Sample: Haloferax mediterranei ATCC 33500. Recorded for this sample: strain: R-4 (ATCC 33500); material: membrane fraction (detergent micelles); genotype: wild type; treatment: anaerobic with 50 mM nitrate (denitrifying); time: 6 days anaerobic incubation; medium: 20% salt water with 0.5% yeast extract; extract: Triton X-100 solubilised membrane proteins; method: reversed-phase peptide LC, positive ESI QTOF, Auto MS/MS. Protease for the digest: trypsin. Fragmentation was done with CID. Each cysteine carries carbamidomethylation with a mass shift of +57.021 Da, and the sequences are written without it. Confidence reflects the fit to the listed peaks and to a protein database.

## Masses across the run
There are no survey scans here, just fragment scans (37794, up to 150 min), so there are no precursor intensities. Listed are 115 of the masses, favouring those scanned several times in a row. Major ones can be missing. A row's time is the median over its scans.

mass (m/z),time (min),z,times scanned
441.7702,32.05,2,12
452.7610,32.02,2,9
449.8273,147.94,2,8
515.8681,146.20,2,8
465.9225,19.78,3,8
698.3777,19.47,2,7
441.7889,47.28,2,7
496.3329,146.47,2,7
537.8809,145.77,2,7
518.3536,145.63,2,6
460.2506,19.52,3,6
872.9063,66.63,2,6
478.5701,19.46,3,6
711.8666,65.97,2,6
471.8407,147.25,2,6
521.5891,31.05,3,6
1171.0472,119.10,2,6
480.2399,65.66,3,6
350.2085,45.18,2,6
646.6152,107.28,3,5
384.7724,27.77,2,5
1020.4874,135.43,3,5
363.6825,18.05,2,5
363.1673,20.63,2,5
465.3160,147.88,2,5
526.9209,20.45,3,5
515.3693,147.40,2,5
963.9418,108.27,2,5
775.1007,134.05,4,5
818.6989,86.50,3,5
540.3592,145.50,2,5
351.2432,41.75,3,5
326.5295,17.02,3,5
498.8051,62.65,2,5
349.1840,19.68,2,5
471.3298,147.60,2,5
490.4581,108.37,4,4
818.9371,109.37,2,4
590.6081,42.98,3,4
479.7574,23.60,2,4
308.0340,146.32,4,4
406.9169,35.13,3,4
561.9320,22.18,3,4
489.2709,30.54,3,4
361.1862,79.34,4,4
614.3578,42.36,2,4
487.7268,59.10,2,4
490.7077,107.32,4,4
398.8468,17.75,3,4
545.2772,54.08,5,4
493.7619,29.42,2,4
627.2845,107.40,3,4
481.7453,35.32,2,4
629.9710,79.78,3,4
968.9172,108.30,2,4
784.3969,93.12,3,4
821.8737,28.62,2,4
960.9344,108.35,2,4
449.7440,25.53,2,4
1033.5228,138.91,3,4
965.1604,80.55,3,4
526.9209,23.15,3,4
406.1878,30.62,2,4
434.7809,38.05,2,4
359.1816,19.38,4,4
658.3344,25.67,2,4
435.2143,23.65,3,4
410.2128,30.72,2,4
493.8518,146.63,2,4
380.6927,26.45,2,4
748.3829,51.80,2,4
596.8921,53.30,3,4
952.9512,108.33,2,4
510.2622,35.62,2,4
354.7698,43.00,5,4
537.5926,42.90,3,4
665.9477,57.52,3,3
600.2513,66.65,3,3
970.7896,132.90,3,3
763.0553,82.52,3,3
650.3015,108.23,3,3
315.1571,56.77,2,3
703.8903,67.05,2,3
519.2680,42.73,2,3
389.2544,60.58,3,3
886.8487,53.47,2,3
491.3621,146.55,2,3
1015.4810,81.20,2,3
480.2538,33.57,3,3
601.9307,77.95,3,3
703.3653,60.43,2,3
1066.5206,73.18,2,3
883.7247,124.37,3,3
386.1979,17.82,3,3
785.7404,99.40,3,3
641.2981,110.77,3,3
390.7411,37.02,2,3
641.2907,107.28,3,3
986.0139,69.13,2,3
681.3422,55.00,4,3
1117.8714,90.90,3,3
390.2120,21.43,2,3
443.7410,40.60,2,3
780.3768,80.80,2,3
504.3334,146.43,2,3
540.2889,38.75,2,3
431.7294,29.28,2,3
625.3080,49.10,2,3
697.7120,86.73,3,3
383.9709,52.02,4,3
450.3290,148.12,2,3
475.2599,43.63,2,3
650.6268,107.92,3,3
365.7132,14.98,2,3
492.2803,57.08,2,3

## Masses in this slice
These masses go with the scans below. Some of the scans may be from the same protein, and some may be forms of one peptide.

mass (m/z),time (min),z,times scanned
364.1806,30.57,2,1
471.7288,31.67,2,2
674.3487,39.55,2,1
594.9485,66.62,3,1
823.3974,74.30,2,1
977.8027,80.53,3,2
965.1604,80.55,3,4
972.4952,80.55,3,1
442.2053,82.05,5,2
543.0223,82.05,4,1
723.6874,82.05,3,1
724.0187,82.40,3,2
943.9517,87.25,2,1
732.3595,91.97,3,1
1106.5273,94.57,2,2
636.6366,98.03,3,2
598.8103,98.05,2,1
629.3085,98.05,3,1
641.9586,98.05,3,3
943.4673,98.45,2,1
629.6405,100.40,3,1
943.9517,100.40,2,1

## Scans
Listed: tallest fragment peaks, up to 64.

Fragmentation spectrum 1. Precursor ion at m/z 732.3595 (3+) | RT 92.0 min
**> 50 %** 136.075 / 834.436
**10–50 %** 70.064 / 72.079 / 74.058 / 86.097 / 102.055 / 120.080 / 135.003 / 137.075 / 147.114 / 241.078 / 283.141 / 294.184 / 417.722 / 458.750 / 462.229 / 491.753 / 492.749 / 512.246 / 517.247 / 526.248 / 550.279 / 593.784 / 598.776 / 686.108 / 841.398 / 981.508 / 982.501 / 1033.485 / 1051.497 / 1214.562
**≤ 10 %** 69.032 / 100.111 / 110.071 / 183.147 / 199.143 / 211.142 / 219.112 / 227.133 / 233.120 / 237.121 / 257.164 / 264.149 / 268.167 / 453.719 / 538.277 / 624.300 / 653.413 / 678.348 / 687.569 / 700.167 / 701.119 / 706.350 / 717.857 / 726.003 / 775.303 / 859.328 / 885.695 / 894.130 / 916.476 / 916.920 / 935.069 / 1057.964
Annotated peaks: 136.075 (imm(Y)), 834.436 (y7), 417.722 (y7²⁺), 120.080 (imm(F)), 598.776 (b12-H2O²⁺), 86.097 (imm(L/I)), 70.064 (imm(P)), 1051.497 (b11), 517.247 (b11-H2O²⁺), 550.279 (b4), 1214.562 (b12), 102.055 (imm(E)), 526.248 (b11²⁺), 294.184 (y2), 147.114 (y1), 981.508 (y8), 1033.485 (b11-H2O), 624.300 (y5), 199.143 (a2), 110.071 (imm(H))
Call: [Delta:H(2)C(2)]-LSWHAGGTGGTYFPLSNEFK
Match confidence: outside chance
From: C4-dicarboxylate ABC transporter substrate-binding protein (imp, I3R8S8), if the peptide is right

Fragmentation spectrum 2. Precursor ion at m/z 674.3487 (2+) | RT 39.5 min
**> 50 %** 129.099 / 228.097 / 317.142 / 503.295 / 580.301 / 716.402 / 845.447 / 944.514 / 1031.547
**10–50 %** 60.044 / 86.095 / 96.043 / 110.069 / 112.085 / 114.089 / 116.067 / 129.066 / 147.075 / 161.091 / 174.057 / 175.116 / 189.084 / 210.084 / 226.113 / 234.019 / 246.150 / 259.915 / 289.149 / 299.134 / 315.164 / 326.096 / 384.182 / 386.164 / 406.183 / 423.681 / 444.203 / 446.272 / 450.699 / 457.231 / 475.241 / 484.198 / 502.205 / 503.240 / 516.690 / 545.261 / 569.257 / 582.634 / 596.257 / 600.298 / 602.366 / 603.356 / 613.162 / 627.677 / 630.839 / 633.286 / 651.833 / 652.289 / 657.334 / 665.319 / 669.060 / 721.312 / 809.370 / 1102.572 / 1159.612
Annotated peaks: 716.402 (y7), 228.097 (b3-H2O), 944.514 (y9), 845.447 (y8), 503.295 (y5), 1031.547 (y10), 317.142 (b4), 580.301 (y12²⁺), 602.366 (y6), 189.084 (b2), 1159.612 (y12), 161.091 (a2), 175.116 (y1), 630.839 (y13²⁺), 112.085 (imm(R-NH3)), 503.240 (b6), 1102.572 (y11), 299.134 (b4-H2O), 446.272 (y4), 129.066 (int(GA)), 386.164 (b5-H2O), 315.164 (int(GASV)), 86.095 (imm(L/I)), 60.044 (a1), 289.149 (a4)
Call: STGASVENVGSLAR
Match confidence: secure
From: C4-dicarboxylate ABC transporter substrate-binding protein (imp, I3R8S8)

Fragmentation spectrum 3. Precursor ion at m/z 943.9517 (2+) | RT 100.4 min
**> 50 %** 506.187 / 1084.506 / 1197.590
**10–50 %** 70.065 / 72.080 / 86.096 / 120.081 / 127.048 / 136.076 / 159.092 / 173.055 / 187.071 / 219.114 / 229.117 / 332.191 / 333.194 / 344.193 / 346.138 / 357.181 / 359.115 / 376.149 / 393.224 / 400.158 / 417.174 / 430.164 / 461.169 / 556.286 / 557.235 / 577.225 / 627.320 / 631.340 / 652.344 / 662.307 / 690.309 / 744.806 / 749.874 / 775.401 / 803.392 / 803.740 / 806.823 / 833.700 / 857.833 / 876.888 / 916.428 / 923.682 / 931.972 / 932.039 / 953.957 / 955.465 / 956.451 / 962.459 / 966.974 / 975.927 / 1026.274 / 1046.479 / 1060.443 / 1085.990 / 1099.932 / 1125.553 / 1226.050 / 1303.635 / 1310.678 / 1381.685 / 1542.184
Annotated peaks: 1084.506 (y9), 1197.590 (y10), 506.187 (b5), 690.309 (b7), 359.115 (b4), 956.451 (y8), 556.286 (y4), 393.224 (y3), 577.225 (b6), 627.320 (y5), 72.080 (imm(V)), 775.401 (a8), 1310.678 (y11), 136.076 (imm(Y)), 803.392 (b8), 86.096 (imm(L/I)), 173.055 (b2), 120.081 (imm(F)), 1046.479 (b10), 219.114 (int(FA)), 187.071 (int(DA))
Call: GDADFALIQN[Deamidated]DVAYFAR
Match confidence: favoured
Could also be: GDADFALIQ[Deamidated]NDVAYFAR [outside chance]
The doubt is over which residue is modified.
From: C4-dicarboxylate ABC transporter substrate-binding protein (imp, I3R8S8)

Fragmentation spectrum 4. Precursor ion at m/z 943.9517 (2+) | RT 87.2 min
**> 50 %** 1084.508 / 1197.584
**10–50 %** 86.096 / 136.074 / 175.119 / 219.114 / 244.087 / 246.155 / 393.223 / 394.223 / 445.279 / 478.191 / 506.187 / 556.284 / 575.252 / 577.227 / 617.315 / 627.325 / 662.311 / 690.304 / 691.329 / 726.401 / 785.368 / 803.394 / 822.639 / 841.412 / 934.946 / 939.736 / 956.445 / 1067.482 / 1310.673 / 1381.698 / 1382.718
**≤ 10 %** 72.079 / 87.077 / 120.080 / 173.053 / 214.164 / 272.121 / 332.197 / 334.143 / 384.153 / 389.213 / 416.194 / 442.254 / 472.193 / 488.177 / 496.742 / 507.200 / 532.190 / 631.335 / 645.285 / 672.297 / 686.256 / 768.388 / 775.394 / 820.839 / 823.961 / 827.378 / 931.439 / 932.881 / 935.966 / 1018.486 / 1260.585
Annotated peaks: 1084.508 (y9), 1197.584 (y10), 956.445 (y8), 803.394 (b8), 690.304 (b7), 577.227 (b6), 175.119 (y1), 1310.673 (y11), 86.096 (imm(L/I)), 445.279 (int(FALI)), 246.155 (y2), 506.187 (b5), 1067.482 (y9-NH3), 627.325 (y5), 219.114 (int(FA)), 785.368 (b8-H2O), 556.284 (y4), 841.412 (y7), 393.223 (y3), 934.946 (p-H2O²⁺), 1381.698 (y12), 136.074 (imm(Y)), 478.191 (a5), 662.311 (a7), 726.401 (y6), 120.080 (imm(F)), 931.439 (b9), 775.394 (a8), 72.079 (imm(V)), 672.297 (b7-H2O), 488.177 (b5-H2O), 332.197 (int(FAL)), 1260.585 (b12), 173.053 (b2)
Call: GDADFALIQN[Deamidated]DVAYFAR
Match confidence: secure
From: C4-dicarboxylate ABC transporter substrate-binding protein (imp, I3R8S8)

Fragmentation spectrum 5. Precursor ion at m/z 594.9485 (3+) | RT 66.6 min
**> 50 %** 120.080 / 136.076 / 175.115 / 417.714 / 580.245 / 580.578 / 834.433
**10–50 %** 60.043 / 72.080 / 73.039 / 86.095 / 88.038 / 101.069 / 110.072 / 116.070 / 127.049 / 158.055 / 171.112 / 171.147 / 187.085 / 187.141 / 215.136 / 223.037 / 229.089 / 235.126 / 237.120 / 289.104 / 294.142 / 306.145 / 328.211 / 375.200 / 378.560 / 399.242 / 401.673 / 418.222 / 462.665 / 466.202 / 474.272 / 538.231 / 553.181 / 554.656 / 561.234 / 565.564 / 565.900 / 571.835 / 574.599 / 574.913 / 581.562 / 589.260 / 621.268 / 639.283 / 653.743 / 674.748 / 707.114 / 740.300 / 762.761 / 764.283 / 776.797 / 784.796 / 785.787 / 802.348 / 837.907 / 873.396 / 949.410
Annotated peaks: none made
Call: unidentified

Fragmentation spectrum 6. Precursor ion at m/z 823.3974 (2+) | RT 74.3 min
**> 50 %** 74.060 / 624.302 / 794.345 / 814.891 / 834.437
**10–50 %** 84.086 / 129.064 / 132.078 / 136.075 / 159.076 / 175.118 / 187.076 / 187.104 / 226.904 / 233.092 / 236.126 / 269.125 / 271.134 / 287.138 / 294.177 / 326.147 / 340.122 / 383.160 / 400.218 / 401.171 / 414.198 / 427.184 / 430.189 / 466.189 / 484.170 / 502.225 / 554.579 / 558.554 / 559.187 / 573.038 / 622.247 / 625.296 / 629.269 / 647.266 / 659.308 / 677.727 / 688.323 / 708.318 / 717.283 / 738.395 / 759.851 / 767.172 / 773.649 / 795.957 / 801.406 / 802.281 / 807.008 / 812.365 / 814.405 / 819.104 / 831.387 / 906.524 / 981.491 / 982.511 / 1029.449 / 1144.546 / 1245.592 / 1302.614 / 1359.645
Annotated peaks: 834.437 (y7), 624.302 (y5), 814.891 (p-NH3²⁺), 74.060 (imm(T)), 794.345 (b9-H2O), 287.138 (b4), 1144.546 (y9), 136.075 (imm(Y)), 294.177 (y2), 814.405 (p-H2O²⁺), 981.491 (y8), 502.225 (b7), 401.171 (b6), 383.160 (b6-H2O), 159.076 (int(GT)), 1245.592 (y10), 1302.614 (y11), 812.365 (b9), 326.147 (b5-H2O), 1359.645 (y12), 688.323 (int(PLSNEF)), 647.266 (b8-H2O), 129.064 (b2), 269.125 (b4-H2O)
Call: AGGTGGTYFPLSNEFK
Match confidence: secure
From: C4-dicarboxylate ABC transporter substrate-binding protein (imp, I3R8S8)

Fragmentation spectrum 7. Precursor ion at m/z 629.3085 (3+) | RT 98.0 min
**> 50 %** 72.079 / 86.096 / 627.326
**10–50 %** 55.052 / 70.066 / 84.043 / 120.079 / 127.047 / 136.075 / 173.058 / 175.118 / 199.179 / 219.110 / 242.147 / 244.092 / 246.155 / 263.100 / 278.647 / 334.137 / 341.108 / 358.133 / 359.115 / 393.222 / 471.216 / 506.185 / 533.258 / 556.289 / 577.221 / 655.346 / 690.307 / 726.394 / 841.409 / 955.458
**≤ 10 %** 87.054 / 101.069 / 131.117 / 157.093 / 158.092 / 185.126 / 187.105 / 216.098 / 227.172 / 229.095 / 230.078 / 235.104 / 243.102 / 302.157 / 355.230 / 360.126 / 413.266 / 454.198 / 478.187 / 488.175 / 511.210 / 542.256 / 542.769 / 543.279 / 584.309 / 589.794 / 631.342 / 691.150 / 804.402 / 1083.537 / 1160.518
Against scan 4, the neutral mass is about 0.99 Da lighter. Recurring here: that scan's b7, y1, y2, y3, y4, y5, y6 and y7. Shifted by that mass: that scan's y8 to 955.458, y9 to 1083.537.
Annotated peaks: 627.326 (y5), 72.079 (imm(V)), 86.096 (imm(L/I)), 556.289 (y4), 393.222 (y3), 136.075 (imm(Y)), 120.079 (imm(F)), 690.307 (b7), 955.458 (y8), 173.058 (b2), 506.185 (b5), 358.133 (int(QND)), 726.394 (y6), 246.155 (y2), 244.092 (b3), 242.147 (int(IQ)), 359.115 (b4), 471.216 (int(IQND)), 577.221 (b6), 533.258 (y9-H2O²⁺), 263.100 (int(DF)), 341.108 (b4-H2O), 175.118 (y1), 334.137 (int(ADF)), 84.043 (imm(Q-NH3)), 655.346 (y11²⁺), 841.409 (y7), 278.647 (y4²⁺), 219.110 (int(FA)), 230.078 (int(ND)), 101.069 (imm(Q)), 589.794 (y10-H2O²⁺), 542.256 (y9²⁺), 185.126 (int(AL)), 158.092 (y1-NH3), 87.054 (imm(N)), 355.230 (int(LIQ)), 1160.518 (b11), 216.098 (a3), 1083.537 (y9), 488.175 (b5-H2O)
Call: GDADFALIQNDVAYFAR
Match confidence: secure
From: C4-dicarboxylate ABC transporter substrate-binding protein (imp, I3R8S8)

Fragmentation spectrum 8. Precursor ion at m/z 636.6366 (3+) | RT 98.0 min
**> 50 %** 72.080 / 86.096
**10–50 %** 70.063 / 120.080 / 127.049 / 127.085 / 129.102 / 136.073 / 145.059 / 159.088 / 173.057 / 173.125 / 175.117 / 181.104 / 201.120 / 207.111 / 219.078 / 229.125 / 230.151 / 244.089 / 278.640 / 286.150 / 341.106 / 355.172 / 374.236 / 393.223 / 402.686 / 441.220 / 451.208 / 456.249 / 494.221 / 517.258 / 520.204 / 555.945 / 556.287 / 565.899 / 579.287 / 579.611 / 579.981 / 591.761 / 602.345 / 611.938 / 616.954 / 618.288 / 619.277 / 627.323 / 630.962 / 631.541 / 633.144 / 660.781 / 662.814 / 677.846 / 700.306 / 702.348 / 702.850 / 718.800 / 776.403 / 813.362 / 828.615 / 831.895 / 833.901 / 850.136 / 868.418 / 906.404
Annotated peaks: 86.096 (imm(L/I)), 72.080 (imm(V)), 627.323 (y5), 175.117 (y1), 630.962 (p-NH3³⁺), 868.418 (y15²⁺), 393.223 (y3), 556.287 (y4), 173.057 (b2), 120.080 (imm(F)), 341.106 (b4-H2O), 145.059 (a2), 244.089 (b3)
Call: GDADFALIQNDVAYFAR with a sodium ion in place of a proton (+21.982 Da); the site is not settled
Match confidence: uncertain
From: C4-dicarboxylate ABC transporter substrate-binding protein (imp, I3R8S8), if the peptide is right

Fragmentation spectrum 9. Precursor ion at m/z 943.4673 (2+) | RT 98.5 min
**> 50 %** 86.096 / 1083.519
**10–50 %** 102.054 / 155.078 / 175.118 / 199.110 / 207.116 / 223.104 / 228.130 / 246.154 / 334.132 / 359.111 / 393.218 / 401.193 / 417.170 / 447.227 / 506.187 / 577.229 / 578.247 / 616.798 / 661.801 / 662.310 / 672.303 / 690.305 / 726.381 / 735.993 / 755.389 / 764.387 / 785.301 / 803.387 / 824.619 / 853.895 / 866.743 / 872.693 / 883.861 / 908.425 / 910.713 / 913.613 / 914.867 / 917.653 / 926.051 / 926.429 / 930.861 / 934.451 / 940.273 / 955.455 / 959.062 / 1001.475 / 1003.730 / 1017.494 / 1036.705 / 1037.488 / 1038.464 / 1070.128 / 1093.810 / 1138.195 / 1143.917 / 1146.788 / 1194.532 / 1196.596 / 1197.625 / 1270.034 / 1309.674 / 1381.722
The same neutral mass as scan 7, in a different charge state and at about the same time. The peaks in common include scan 7's b6, b7, y1, y2, y3, y6, y8 and y9.
Annotated peaks: 86.096 (imm(L/I)), 1083.519 (y9), 1196.596 (y10), 506.187 (b5), 246.154 (y2), 690.305 (b7), 359.111 (b4), 726.381 (y6), 393.218 (y3), 175.118 (y1), 662.310 (a7), 764.387 (y13²⁺), 803.387 (b8), 577.229 (b6), 672.303 (b7-H2O), 755.389 (y13-H2O²⁺), 934.451 (p-H2O²⁺), 955.455 (y8), 1309.674 (y11)
Call: GDADFALIQNDVAYFAR
Match confidence: secure
From: C4-dicarboxylate ABC transporter substrate-binding protein (imp, I3R8S8)

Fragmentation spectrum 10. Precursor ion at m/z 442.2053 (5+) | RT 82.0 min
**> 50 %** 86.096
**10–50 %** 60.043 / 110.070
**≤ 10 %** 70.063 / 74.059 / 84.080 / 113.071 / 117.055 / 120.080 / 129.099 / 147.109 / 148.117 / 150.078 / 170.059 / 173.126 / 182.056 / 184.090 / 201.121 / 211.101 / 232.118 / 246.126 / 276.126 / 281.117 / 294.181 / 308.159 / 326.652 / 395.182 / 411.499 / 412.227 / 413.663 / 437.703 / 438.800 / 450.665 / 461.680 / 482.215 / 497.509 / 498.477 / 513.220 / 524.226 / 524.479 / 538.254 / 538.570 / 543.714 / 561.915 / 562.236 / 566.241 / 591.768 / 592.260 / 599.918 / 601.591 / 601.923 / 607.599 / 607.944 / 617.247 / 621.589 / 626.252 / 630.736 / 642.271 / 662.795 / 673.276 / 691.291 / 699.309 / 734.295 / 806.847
Annotated peaks: none made
Call: unknown

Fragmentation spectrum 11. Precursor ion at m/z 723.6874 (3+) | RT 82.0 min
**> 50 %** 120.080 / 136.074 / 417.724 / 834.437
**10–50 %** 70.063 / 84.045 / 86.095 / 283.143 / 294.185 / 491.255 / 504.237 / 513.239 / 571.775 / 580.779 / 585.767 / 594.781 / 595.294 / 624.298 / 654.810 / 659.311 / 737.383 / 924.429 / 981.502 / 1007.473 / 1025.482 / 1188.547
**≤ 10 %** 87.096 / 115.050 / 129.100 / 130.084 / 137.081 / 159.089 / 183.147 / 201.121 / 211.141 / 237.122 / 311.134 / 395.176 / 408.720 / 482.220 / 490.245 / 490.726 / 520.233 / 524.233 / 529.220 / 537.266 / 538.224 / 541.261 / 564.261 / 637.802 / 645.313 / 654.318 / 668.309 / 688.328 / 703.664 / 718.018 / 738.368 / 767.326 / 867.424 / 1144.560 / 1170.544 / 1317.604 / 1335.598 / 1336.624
Against scan 6, the neutral mass is about 523.26 Da heavier. Shared peaks include that scan's y2, y5, y7, y8 and y9. Moved by the same mass: that scan's b6 to 924.429 (b10 here), b7 to 1025.482 (b11 here), b9 to 1335.598 (b13 here).
Annotated peaks: 834.437 (y7), 120.080 (imm(F)), 136.074 (imm(Y)), 417.724 (y7²⁺), 86.095 (imm(L/I)), 981.502 (y8), 504.237 (b11-H2O²⁺), 491.255 (y8²⁺), 70.063 (imm(P)), 1025.482 (b11), 1007.473 (b11-H2O), 1188.547 (b12), 624.298 (y5), 585.767 (b12-H2O²⁺), 737.383 (y6), 594.781 (b12²⁺), 294.185 (y2), 84.045 (imm(E-H2O)), 595.294 (b5), 659.311 (b13-H2O²⁺), 924.429 (b10), 513.239 (b11²⁺), 718.018 (p-NH3³⁺), 1335.598 (b13), 1144.560 (y9), 668.309 (b13²⁺), 159.089 (imm(W)), 201.121 (b2), 408.720 (y7-H2O²⁺), 1317.604 (b13-H2O), 1170.544 (b12-H2O), 130.084 (y1-NH3), 688.328 (int(PLSNEF)), 541.261 (int(PLSNE)), 867.424 (b9), 537.266 (y4), 520.233 (y4-NH3), 115.050 (int(GG))
Call: LSWHAGGTGGTYFPLSNEFK
Match confidence: secure
From: C4-dicarboxylate ABC transporter substrate-binding protein (imp, I3R8S8)

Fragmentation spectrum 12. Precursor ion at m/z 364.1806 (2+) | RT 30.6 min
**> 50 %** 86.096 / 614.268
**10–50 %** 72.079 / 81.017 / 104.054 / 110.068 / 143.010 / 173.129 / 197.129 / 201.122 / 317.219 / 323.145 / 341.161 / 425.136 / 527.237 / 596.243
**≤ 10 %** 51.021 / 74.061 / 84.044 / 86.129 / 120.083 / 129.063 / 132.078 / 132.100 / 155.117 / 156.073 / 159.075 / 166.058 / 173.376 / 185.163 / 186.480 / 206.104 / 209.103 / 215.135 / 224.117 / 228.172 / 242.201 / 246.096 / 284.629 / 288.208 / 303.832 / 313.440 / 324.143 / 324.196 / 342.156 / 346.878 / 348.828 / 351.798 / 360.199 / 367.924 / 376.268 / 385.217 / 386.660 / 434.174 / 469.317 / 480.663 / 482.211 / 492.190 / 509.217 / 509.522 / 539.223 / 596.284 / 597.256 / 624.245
Annotated peaks: 86.096 (imm(L/I)), 614.268 (y6), 527.237 (y5), 173.129 (a2), 201.122 (b2), 341.161 (y4), 323.145 (y4-H2O)
Call: LSWHAGG
Match confidence: favoured
From: C4-dicarboxylate ABC transporter substrate-binding protein (imp, I3R8S8), if the peptide is right

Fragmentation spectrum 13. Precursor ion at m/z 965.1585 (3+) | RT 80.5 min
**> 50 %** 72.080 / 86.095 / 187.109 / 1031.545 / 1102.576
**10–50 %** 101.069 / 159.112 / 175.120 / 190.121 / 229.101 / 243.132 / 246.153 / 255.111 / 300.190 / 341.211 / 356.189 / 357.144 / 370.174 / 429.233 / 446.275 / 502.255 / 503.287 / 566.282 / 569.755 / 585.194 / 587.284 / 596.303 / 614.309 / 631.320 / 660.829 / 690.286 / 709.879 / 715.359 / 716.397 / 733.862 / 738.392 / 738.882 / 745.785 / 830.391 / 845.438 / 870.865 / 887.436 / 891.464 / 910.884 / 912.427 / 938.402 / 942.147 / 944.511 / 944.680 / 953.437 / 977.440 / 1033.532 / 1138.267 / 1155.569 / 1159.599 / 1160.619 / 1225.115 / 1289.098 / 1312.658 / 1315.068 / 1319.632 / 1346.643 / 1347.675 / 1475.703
Compared with scan 2, this peptide measures about 1545.77 Da heavier. Shared peaks include scan 2's y4, y5, y7, y8, y9, y10, y11 and y12.
Annotated peaks: 1031.545 (y10), 72.080 (imm(V)), 86.095 (imm(L/I)), 1102.576 (y11), 187.109 (b2), 716.397 (y7), 614.309 (b6), 845.438 (y8), 159.112 (a2), 503.287 (y5), 300.190 (b3), 1159.599 (y12), 944.511 (y9), 356.189 (int(QVQ)), 175.120 (y1), 1347.675 (y14), 715.359 (b7), 830.391 (b8), 243.132 (int(IE)), 977.440 (b9), 596.303 (b6-H2O), 1289.098 (y25-NH3²⁺), 429.233 (b4), 101.069 (imm(Q)), 446.275 (y4), 1319.632 (b12), 246.153 (y2)
Call: SVIEGQTDFTIQVQSTGASVENVGSLAR
Match confidence: secure
From: C4-dicarboxylate ABC transporter substrate-binding protein (imp, I3R8S8)

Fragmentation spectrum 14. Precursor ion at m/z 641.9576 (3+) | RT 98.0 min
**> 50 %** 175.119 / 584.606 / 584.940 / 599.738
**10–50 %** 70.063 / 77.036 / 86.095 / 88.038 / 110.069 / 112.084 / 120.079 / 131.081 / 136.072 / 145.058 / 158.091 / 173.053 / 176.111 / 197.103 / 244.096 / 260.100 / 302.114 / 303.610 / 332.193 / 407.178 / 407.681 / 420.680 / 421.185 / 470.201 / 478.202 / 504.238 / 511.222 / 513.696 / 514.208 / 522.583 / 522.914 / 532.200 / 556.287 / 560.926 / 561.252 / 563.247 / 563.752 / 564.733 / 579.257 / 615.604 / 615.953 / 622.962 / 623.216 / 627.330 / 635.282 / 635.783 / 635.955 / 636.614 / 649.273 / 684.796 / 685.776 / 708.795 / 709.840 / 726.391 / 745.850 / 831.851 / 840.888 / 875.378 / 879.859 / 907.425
Annotated peaks: 584.940 (y15³⁺+i), 584.606 (y15³⁺), 175.119 (y1), 86.095 (imm(L/I)), 627.330 (y5), 556.287 (y4), 120.079 (imm(F)), 635.955 (p-H2O³⁺), 88.038 (imm(D)), 726.391 (y6), 145.058 (a2), 158.091 (y1-NH3), 840.888 (y14²⁺), 709.840 (y12²⁺), 244.096 (b3), 560.926 (y14³⁺), 173.053 (b2)
Call: GDADFALIQNDVAYFAR plus a calcium ion in place of two protons (+37.947 Da), site not determined
Match confidence: uncertain
From: C4-dicarboxylate ABC transporter substrate-binding protein (imp, I3R8S8), if the peptide is right

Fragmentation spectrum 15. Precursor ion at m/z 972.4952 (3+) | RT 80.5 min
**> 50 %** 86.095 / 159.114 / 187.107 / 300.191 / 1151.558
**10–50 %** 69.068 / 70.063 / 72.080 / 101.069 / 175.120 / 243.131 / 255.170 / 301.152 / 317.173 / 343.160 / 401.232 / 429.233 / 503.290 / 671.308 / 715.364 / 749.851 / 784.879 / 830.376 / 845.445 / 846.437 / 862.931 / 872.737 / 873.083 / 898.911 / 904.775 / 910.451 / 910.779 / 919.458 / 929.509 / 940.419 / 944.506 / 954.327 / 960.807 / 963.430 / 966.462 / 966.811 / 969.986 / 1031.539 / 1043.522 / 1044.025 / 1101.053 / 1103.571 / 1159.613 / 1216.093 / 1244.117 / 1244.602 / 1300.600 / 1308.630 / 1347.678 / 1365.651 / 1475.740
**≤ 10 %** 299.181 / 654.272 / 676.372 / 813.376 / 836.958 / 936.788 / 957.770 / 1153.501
Annotated peaks: none made
Call: unidentified

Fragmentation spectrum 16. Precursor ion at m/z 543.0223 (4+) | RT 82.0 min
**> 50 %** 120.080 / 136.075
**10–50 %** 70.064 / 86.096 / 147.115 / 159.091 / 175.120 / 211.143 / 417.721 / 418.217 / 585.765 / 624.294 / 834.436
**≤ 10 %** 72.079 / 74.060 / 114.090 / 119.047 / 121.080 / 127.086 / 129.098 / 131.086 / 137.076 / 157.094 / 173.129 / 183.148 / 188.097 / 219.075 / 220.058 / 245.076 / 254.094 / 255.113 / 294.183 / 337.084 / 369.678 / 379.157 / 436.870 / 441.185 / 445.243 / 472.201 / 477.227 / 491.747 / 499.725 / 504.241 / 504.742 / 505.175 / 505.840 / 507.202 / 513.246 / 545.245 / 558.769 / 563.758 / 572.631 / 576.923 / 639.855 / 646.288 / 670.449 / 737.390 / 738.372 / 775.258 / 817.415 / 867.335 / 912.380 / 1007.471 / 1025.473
The same neutral mass as scan 11, in a different charge state and at about the same time. The peaks in common include scan 11's b11, b11²⁺, y2, y5, y6, y7 and y7²⁺.
Annotated peaks: 120.080 (imm(F)), 136.075 (imm(Y)), 70.064 (imm(P)), 86.096 (imm(L/I)), 417.721 (y7²⁺), 624.294 (y5), 834.436 (y7), 159.091 (imm(W)), 211.143 (int(PL)), 147.115 (y1), 585.765 (b12-H2O²⁺), 737.390 (y6), 1025.473 (b11), 513.246 (b11²⁺), 294.183 (y2), 173.129 (a2), 183.148 (int(PL-CO)), 504.241 (b11-H2O²⁺), 817.415 (y7-NH3), 1007.471 (b11-H2O), 74.060 (y1²⁺), 445.243 (int(FPLS))
Call: LSWHAGGTGGTYFPLSNEFK
Match confidence: probable
From: C4-dicarboxylate ABC transporter substrate-binding protein (imp, I3R8S8)

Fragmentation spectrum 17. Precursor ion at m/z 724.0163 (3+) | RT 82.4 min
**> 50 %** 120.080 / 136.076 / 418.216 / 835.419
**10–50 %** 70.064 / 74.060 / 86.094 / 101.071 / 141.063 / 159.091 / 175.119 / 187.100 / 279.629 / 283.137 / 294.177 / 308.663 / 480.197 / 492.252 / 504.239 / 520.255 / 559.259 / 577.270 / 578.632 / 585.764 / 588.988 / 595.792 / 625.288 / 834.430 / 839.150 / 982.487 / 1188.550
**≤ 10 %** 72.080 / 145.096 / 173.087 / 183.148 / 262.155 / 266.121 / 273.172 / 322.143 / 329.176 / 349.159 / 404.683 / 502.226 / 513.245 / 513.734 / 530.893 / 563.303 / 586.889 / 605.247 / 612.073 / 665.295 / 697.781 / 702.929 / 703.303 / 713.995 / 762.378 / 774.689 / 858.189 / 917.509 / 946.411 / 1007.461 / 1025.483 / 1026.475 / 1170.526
Against scan 16, this peptide measures about 0.97 Da heavier. Recurring here: scan 16's b11, b11²⁺, y1²⁺ and y2. Moved by the same mass, divided by the ion's charge: that scan's y7 to 835.419, y7²⁺ to 418.216.
Annotated peaks: 835.419 (y7), 136.076 (imm(Y)), 120.080 (imm(F)), 418.216 (y7²⁺), 74.060 (y1²⁺), 70.064 (imm(P)), 982.487 (y8), 86.094 (imm(L/I)), 1188.550 (b12), 159.091 (imm(W)), 294.177 (y2), 585.764 (b12-H2O²⁺), 625.288 (y5), 504.239 (b11-H2O²⁺), 1170.526 (b12-H2O), 1007.461 (b11-H2O), 322.143 (int(GTY)), 1025.483 (b11), 513.245 (b11²⁺)
Call: LSWHAGGTGGTYFPLSN[Deamidated]EFK
Match confidence: favoured
From: C4-dicarboxylate ABC transporter substrate-binding protein (imp, I3R8S8), if the peptide is right

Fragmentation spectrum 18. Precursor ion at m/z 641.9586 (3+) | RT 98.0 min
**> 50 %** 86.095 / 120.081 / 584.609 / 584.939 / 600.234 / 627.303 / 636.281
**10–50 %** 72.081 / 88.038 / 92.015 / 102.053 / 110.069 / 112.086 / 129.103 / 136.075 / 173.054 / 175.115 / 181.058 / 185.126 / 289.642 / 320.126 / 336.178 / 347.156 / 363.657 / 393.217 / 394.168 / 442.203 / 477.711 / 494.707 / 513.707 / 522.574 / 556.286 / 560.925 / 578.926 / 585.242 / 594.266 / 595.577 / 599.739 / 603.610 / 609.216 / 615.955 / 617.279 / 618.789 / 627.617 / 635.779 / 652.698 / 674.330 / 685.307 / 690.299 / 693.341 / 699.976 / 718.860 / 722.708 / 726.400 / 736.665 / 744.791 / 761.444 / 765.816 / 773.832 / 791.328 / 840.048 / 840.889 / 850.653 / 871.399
Annotated peaks: 636.281 (p-NH3³⁺), 584.939 (y15³⁺+i), 86.095 (imm(L/I)), 120.081 (imm(F)), 584.609 (y15³⁺), 173.054 (b2), 112.086 (imm(R-NH3)), 136.075 (imm(Y)), 72.081 (imm(V)), 556.286 (y4), 560.925 (y14³⁺), 726.400 (y6), 840.889 (y14²⁺), 393.217 (y3), 674.330 (y11²⁺), 88.038 (imm(D)), 690.299 (b7)
Call: GDADFALIQNDVAYFAR with a calcium ion in place of two protons (+37.947 Da) (unlocalised)
Match confidence: uncertain
From: C4-dicarboxylate ABC transporter substrate-binding protein (imp, I3R8S8), if the peptide is right

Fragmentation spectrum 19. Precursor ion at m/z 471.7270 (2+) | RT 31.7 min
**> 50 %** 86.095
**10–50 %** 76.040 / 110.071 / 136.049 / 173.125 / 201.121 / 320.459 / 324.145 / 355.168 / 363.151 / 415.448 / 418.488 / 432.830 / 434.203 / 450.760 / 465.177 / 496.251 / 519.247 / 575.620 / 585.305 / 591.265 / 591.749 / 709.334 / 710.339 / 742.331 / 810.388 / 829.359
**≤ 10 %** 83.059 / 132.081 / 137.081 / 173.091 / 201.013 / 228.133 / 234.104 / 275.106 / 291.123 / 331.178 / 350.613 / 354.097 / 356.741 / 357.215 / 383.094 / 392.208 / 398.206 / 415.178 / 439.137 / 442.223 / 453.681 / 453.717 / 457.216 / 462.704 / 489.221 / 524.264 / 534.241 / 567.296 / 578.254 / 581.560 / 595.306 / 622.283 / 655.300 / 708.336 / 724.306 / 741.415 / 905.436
Annotated peaks: 86.095 (imm(L/I)), 829.359 (y9), 173.125 (a2), 110.071 (imm(H)), 201.121 (b2), 76.040 (y1), 810.388 (b8), 434.203 (b9²⁺), 709.334 (b7), 742.331 (y8), 355.168 (b7²⁺), 324.145 (int(WH)), 524.264 (b4), 415.178 (y9²⁺), 234.104 (y3), 595.306 (b5), 724.306 (y8-H2O), 291.123 (y4), 567.296 (a5)
Call: LSWHAGGTGG
Match confidence: secure
From: C4-dicarboxylate ABC transporter substrate-binding protein (imp, I3R8S8)

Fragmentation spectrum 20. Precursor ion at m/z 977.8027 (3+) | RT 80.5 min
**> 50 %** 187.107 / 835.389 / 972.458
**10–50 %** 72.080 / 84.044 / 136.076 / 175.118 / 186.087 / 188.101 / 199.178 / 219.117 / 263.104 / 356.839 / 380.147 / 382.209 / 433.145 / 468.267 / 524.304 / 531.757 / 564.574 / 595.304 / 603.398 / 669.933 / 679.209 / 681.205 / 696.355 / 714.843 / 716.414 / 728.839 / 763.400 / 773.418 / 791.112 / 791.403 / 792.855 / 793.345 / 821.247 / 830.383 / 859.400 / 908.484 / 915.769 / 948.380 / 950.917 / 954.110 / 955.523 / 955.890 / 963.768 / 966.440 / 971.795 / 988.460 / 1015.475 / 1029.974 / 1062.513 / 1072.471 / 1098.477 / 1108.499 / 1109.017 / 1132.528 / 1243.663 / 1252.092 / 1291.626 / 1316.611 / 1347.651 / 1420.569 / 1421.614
Annotated peaks: 187.107 (b2), 1252.092 (y24²⁺), 915.769 (y26³⁺), 1316.611 (y25²⁺), 716.414 (y7), 72.080 (imm(V)), 84.044 (imm(E-H2O)), 1109.017 (y21²⁺), 175.118 (y1), 971.795 (p-H2O³⁺), 908.484 (y18²⁺)
Call: SVIEGQTDFTIQVQSTGASVENVGSLAR with a calcium ion in place of two protons (+37.947 Da); the site is not settled
Match confidence: outside chance
From: C4-dicarboxylate ABC transporter substrate-binding protein (imp, I3R8S8), if the peptide is right

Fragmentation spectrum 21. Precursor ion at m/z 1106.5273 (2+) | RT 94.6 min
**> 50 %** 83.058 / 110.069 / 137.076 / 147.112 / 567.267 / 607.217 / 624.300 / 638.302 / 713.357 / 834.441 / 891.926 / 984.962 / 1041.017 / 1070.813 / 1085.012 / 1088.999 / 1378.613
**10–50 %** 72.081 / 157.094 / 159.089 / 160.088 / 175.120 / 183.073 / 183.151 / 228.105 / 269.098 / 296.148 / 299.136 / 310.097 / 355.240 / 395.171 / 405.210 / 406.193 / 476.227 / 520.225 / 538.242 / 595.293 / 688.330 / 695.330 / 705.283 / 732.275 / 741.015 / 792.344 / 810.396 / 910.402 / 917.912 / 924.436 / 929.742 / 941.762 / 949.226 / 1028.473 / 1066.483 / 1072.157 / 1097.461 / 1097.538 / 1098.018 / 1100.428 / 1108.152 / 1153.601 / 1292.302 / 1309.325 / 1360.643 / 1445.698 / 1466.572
Compared with scan 16, the neutral mass is about 42.98 Da heavier. Recurring here: scan 16's y1, y5 and y7.
Annotated peaks: 110.069 (imm(H)), 891.926 (y17²⁺), 638.302 (b5), 567.267 (b4), 834.441 (y7), 624.300 (y5), 1378.613 (b13), 984.962 (y18²⁺), 147.112 (y1), 1098.018 (p-NH3²⁺), 405.210 (y3-H2O), 688.330 (int(PLSNEF)), 1097.538 (p-H2O²⁺), 695.330 (b6), 1028.473 (y19²⁺), 910.402 (b9), 157.094 (b1), 159.089 (imm(W)), 406.193 (y3-NH3)
Call: [Carbamyl]-LSWHAGGTGGTYFPLSNEFK
Match confidence: favoured
From: C4-dicarboxylate ABC transporter substrate-binding protein (imp, I3R8S8), if the peptide is right

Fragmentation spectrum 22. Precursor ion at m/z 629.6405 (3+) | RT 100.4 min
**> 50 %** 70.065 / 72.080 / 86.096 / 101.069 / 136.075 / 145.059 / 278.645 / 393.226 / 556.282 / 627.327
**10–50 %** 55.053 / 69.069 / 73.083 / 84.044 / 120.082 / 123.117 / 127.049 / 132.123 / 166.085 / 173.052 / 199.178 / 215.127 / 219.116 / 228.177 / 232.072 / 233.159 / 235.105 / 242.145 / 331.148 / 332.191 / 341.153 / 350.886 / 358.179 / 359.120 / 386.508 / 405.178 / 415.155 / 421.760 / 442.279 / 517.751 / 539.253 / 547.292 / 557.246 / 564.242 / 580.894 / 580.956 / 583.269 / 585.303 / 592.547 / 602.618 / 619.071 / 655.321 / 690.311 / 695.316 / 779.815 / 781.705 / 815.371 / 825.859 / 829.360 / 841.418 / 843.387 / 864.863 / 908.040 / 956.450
The same neutral mass as scan 4, in a different charge state, but 13 min later. The peaks in common include scan 4's b2, b7, y3, y4, y5, y7 and y8.
Annotated peaks: 72.080 (imm(V)), 556.282 (y4), 627.327 (y5), 278.645 (y4²⁺), 136.075 (imm(Y)), 86.096 (imm(L/I)), 393.226 (y3), 101.069 (imm(Q)), 145.059 (a2), 84.044 (imm(Q-NH3)), 359.120 (b4), 956.450 (y8), 120.082 (imm(F)), 690.311 (b7), 841.418 (y7), 173.052 (b2), 405.178 (int(ADFA)), 539.253 (y4-NH3)
Call: GDADFALIQN[Deamidated]DVAYFAR
Match confidence: probable
From: C4-dicarboxylate ABC transporter substrate-binding protein (imp, I3R8S8)

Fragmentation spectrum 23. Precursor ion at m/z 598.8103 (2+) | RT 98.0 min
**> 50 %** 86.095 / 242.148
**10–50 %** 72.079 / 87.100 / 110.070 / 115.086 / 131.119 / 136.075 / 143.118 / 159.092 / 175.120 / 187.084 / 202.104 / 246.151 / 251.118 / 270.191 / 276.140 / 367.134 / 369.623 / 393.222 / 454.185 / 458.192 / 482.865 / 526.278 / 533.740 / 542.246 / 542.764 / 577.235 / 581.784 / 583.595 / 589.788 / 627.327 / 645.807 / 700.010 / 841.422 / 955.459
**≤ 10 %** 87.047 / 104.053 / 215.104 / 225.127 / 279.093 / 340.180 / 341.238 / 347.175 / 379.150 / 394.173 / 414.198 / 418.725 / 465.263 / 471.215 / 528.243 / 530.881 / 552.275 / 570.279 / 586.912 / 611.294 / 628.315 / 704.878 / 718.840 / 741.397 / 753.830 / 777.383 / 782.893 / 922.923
Relative to scan 7, the neutral mass is about 689.30 Da lighter. Shared peaks include that scan's y1, y2, y3, y5, y7 and y8. Shifted by that mass: that scan's b11 to 471.215 (b4 here).
Annotated peaks: 86.095 (imm(L/I)), 242.148 (b2), 627.327 (y5), 955.459 (y8), 136.075 (imm(Y)), 72.079 (imm(V)), 246.151 (y2), 175.120 (y1), 454.185 (b4-NH3), 87.100 (imm(L/I)+i), 589.788 (p-H2O²⁺), 841.422 (y7), 533.740 (y9-NH3²⁺), 393.222 (y3), 471.215 (b4), 225.127 (b2-NH3), 552.275 (b5-H2O), 570.279 (b5)
Call: IQNDVAYFAR
Match confidence: secure
From: C4-dicarboxylate ABC transporter substrate-binding protein (imp, I3R8S8)

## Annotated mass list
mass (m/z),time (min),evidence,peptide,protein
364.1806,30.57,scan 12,LSWHAGG (uncertain),"imp, if the peptide is right"
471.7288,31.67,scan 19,LSWHAGGTGG,imp
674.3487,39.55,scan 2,STGASVENVGSLAR,imp
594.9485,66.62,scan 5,unlabelled,-
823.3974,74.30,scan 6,AGGTGGTYFPLSNEFK,imp
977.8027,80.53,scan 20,"SVIEGQTDFTIQVQSTGASVENVGSLAR plus a calcium ion in place of two protons (+37.947 Da), site not determined (only a guess)","imp, if the peptide is right"
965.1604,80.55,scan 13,SVIEGQTDFTIQVQSTGASVENVGSLAR,imp
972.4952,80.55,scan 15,unlabelled,-
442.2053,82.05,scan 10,unlabelled,-
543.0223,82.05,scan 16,LSWHAGGTGGTYFPLSNEFK,imp
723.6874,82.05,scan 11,LSWHAGGTGGTYFPLSNEFK,imp
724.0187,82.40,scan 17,LSWHAGGTGGTYFPLSN[Deamidated]EFK (uncertain),"imp, if the peptide is right"
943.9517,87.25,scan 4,GDADFALIQN[Deamidated]DVAYFAR,imp
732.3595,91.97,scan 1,[Delta:H(2)C(2)]-LSWHAGGTGGTYFPLSNEFK (only a guess),"imp, if the peptide is right"
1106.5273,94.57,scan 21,[Carbamyl]-LSWHAGGTGGTYFPLSNEFK (uncertain),"imp, if the peptide is right"
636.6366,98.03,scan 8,"GDADFALIQNDVAYFAR, carrying a sodium ion in place of a proton (+21.982 Da) at an undetermined site (only a guess)","imp, if the peptide is right"
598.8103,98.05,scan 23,IQNDVAYFAR,imp
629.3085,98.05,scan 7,GDADFALIQNDVAYFAR,imp
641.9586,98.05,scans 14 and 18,GDADFALIQNDVAYFAR + a calcium ion in place of two protons (+37.947 Da) (site open) (only a guess),"imp, if the peptide is right"
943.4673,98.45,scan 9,GDADFALIQNDVAYFAR,imp
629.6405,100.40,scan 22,GDADFALIQN[Deamidated]DVAYFAR,imp
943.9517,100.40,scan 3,GDADFALIQN[Deamidated]DVAYFAR (site uncertain),imp

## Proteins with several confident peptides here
- Scans 2, 3, 4, 6, 7, 9, 11, 13, 16, 19, 22 and 23: 7 peptides of C4-dicarboxylate ABC transporter substrate-binding protein (imp, I3R8S8). These scans cover residues 58-122 of its 336 residues. Scans 1, 8, 12, 14, 17, 18, 20 and 21 may belong here too.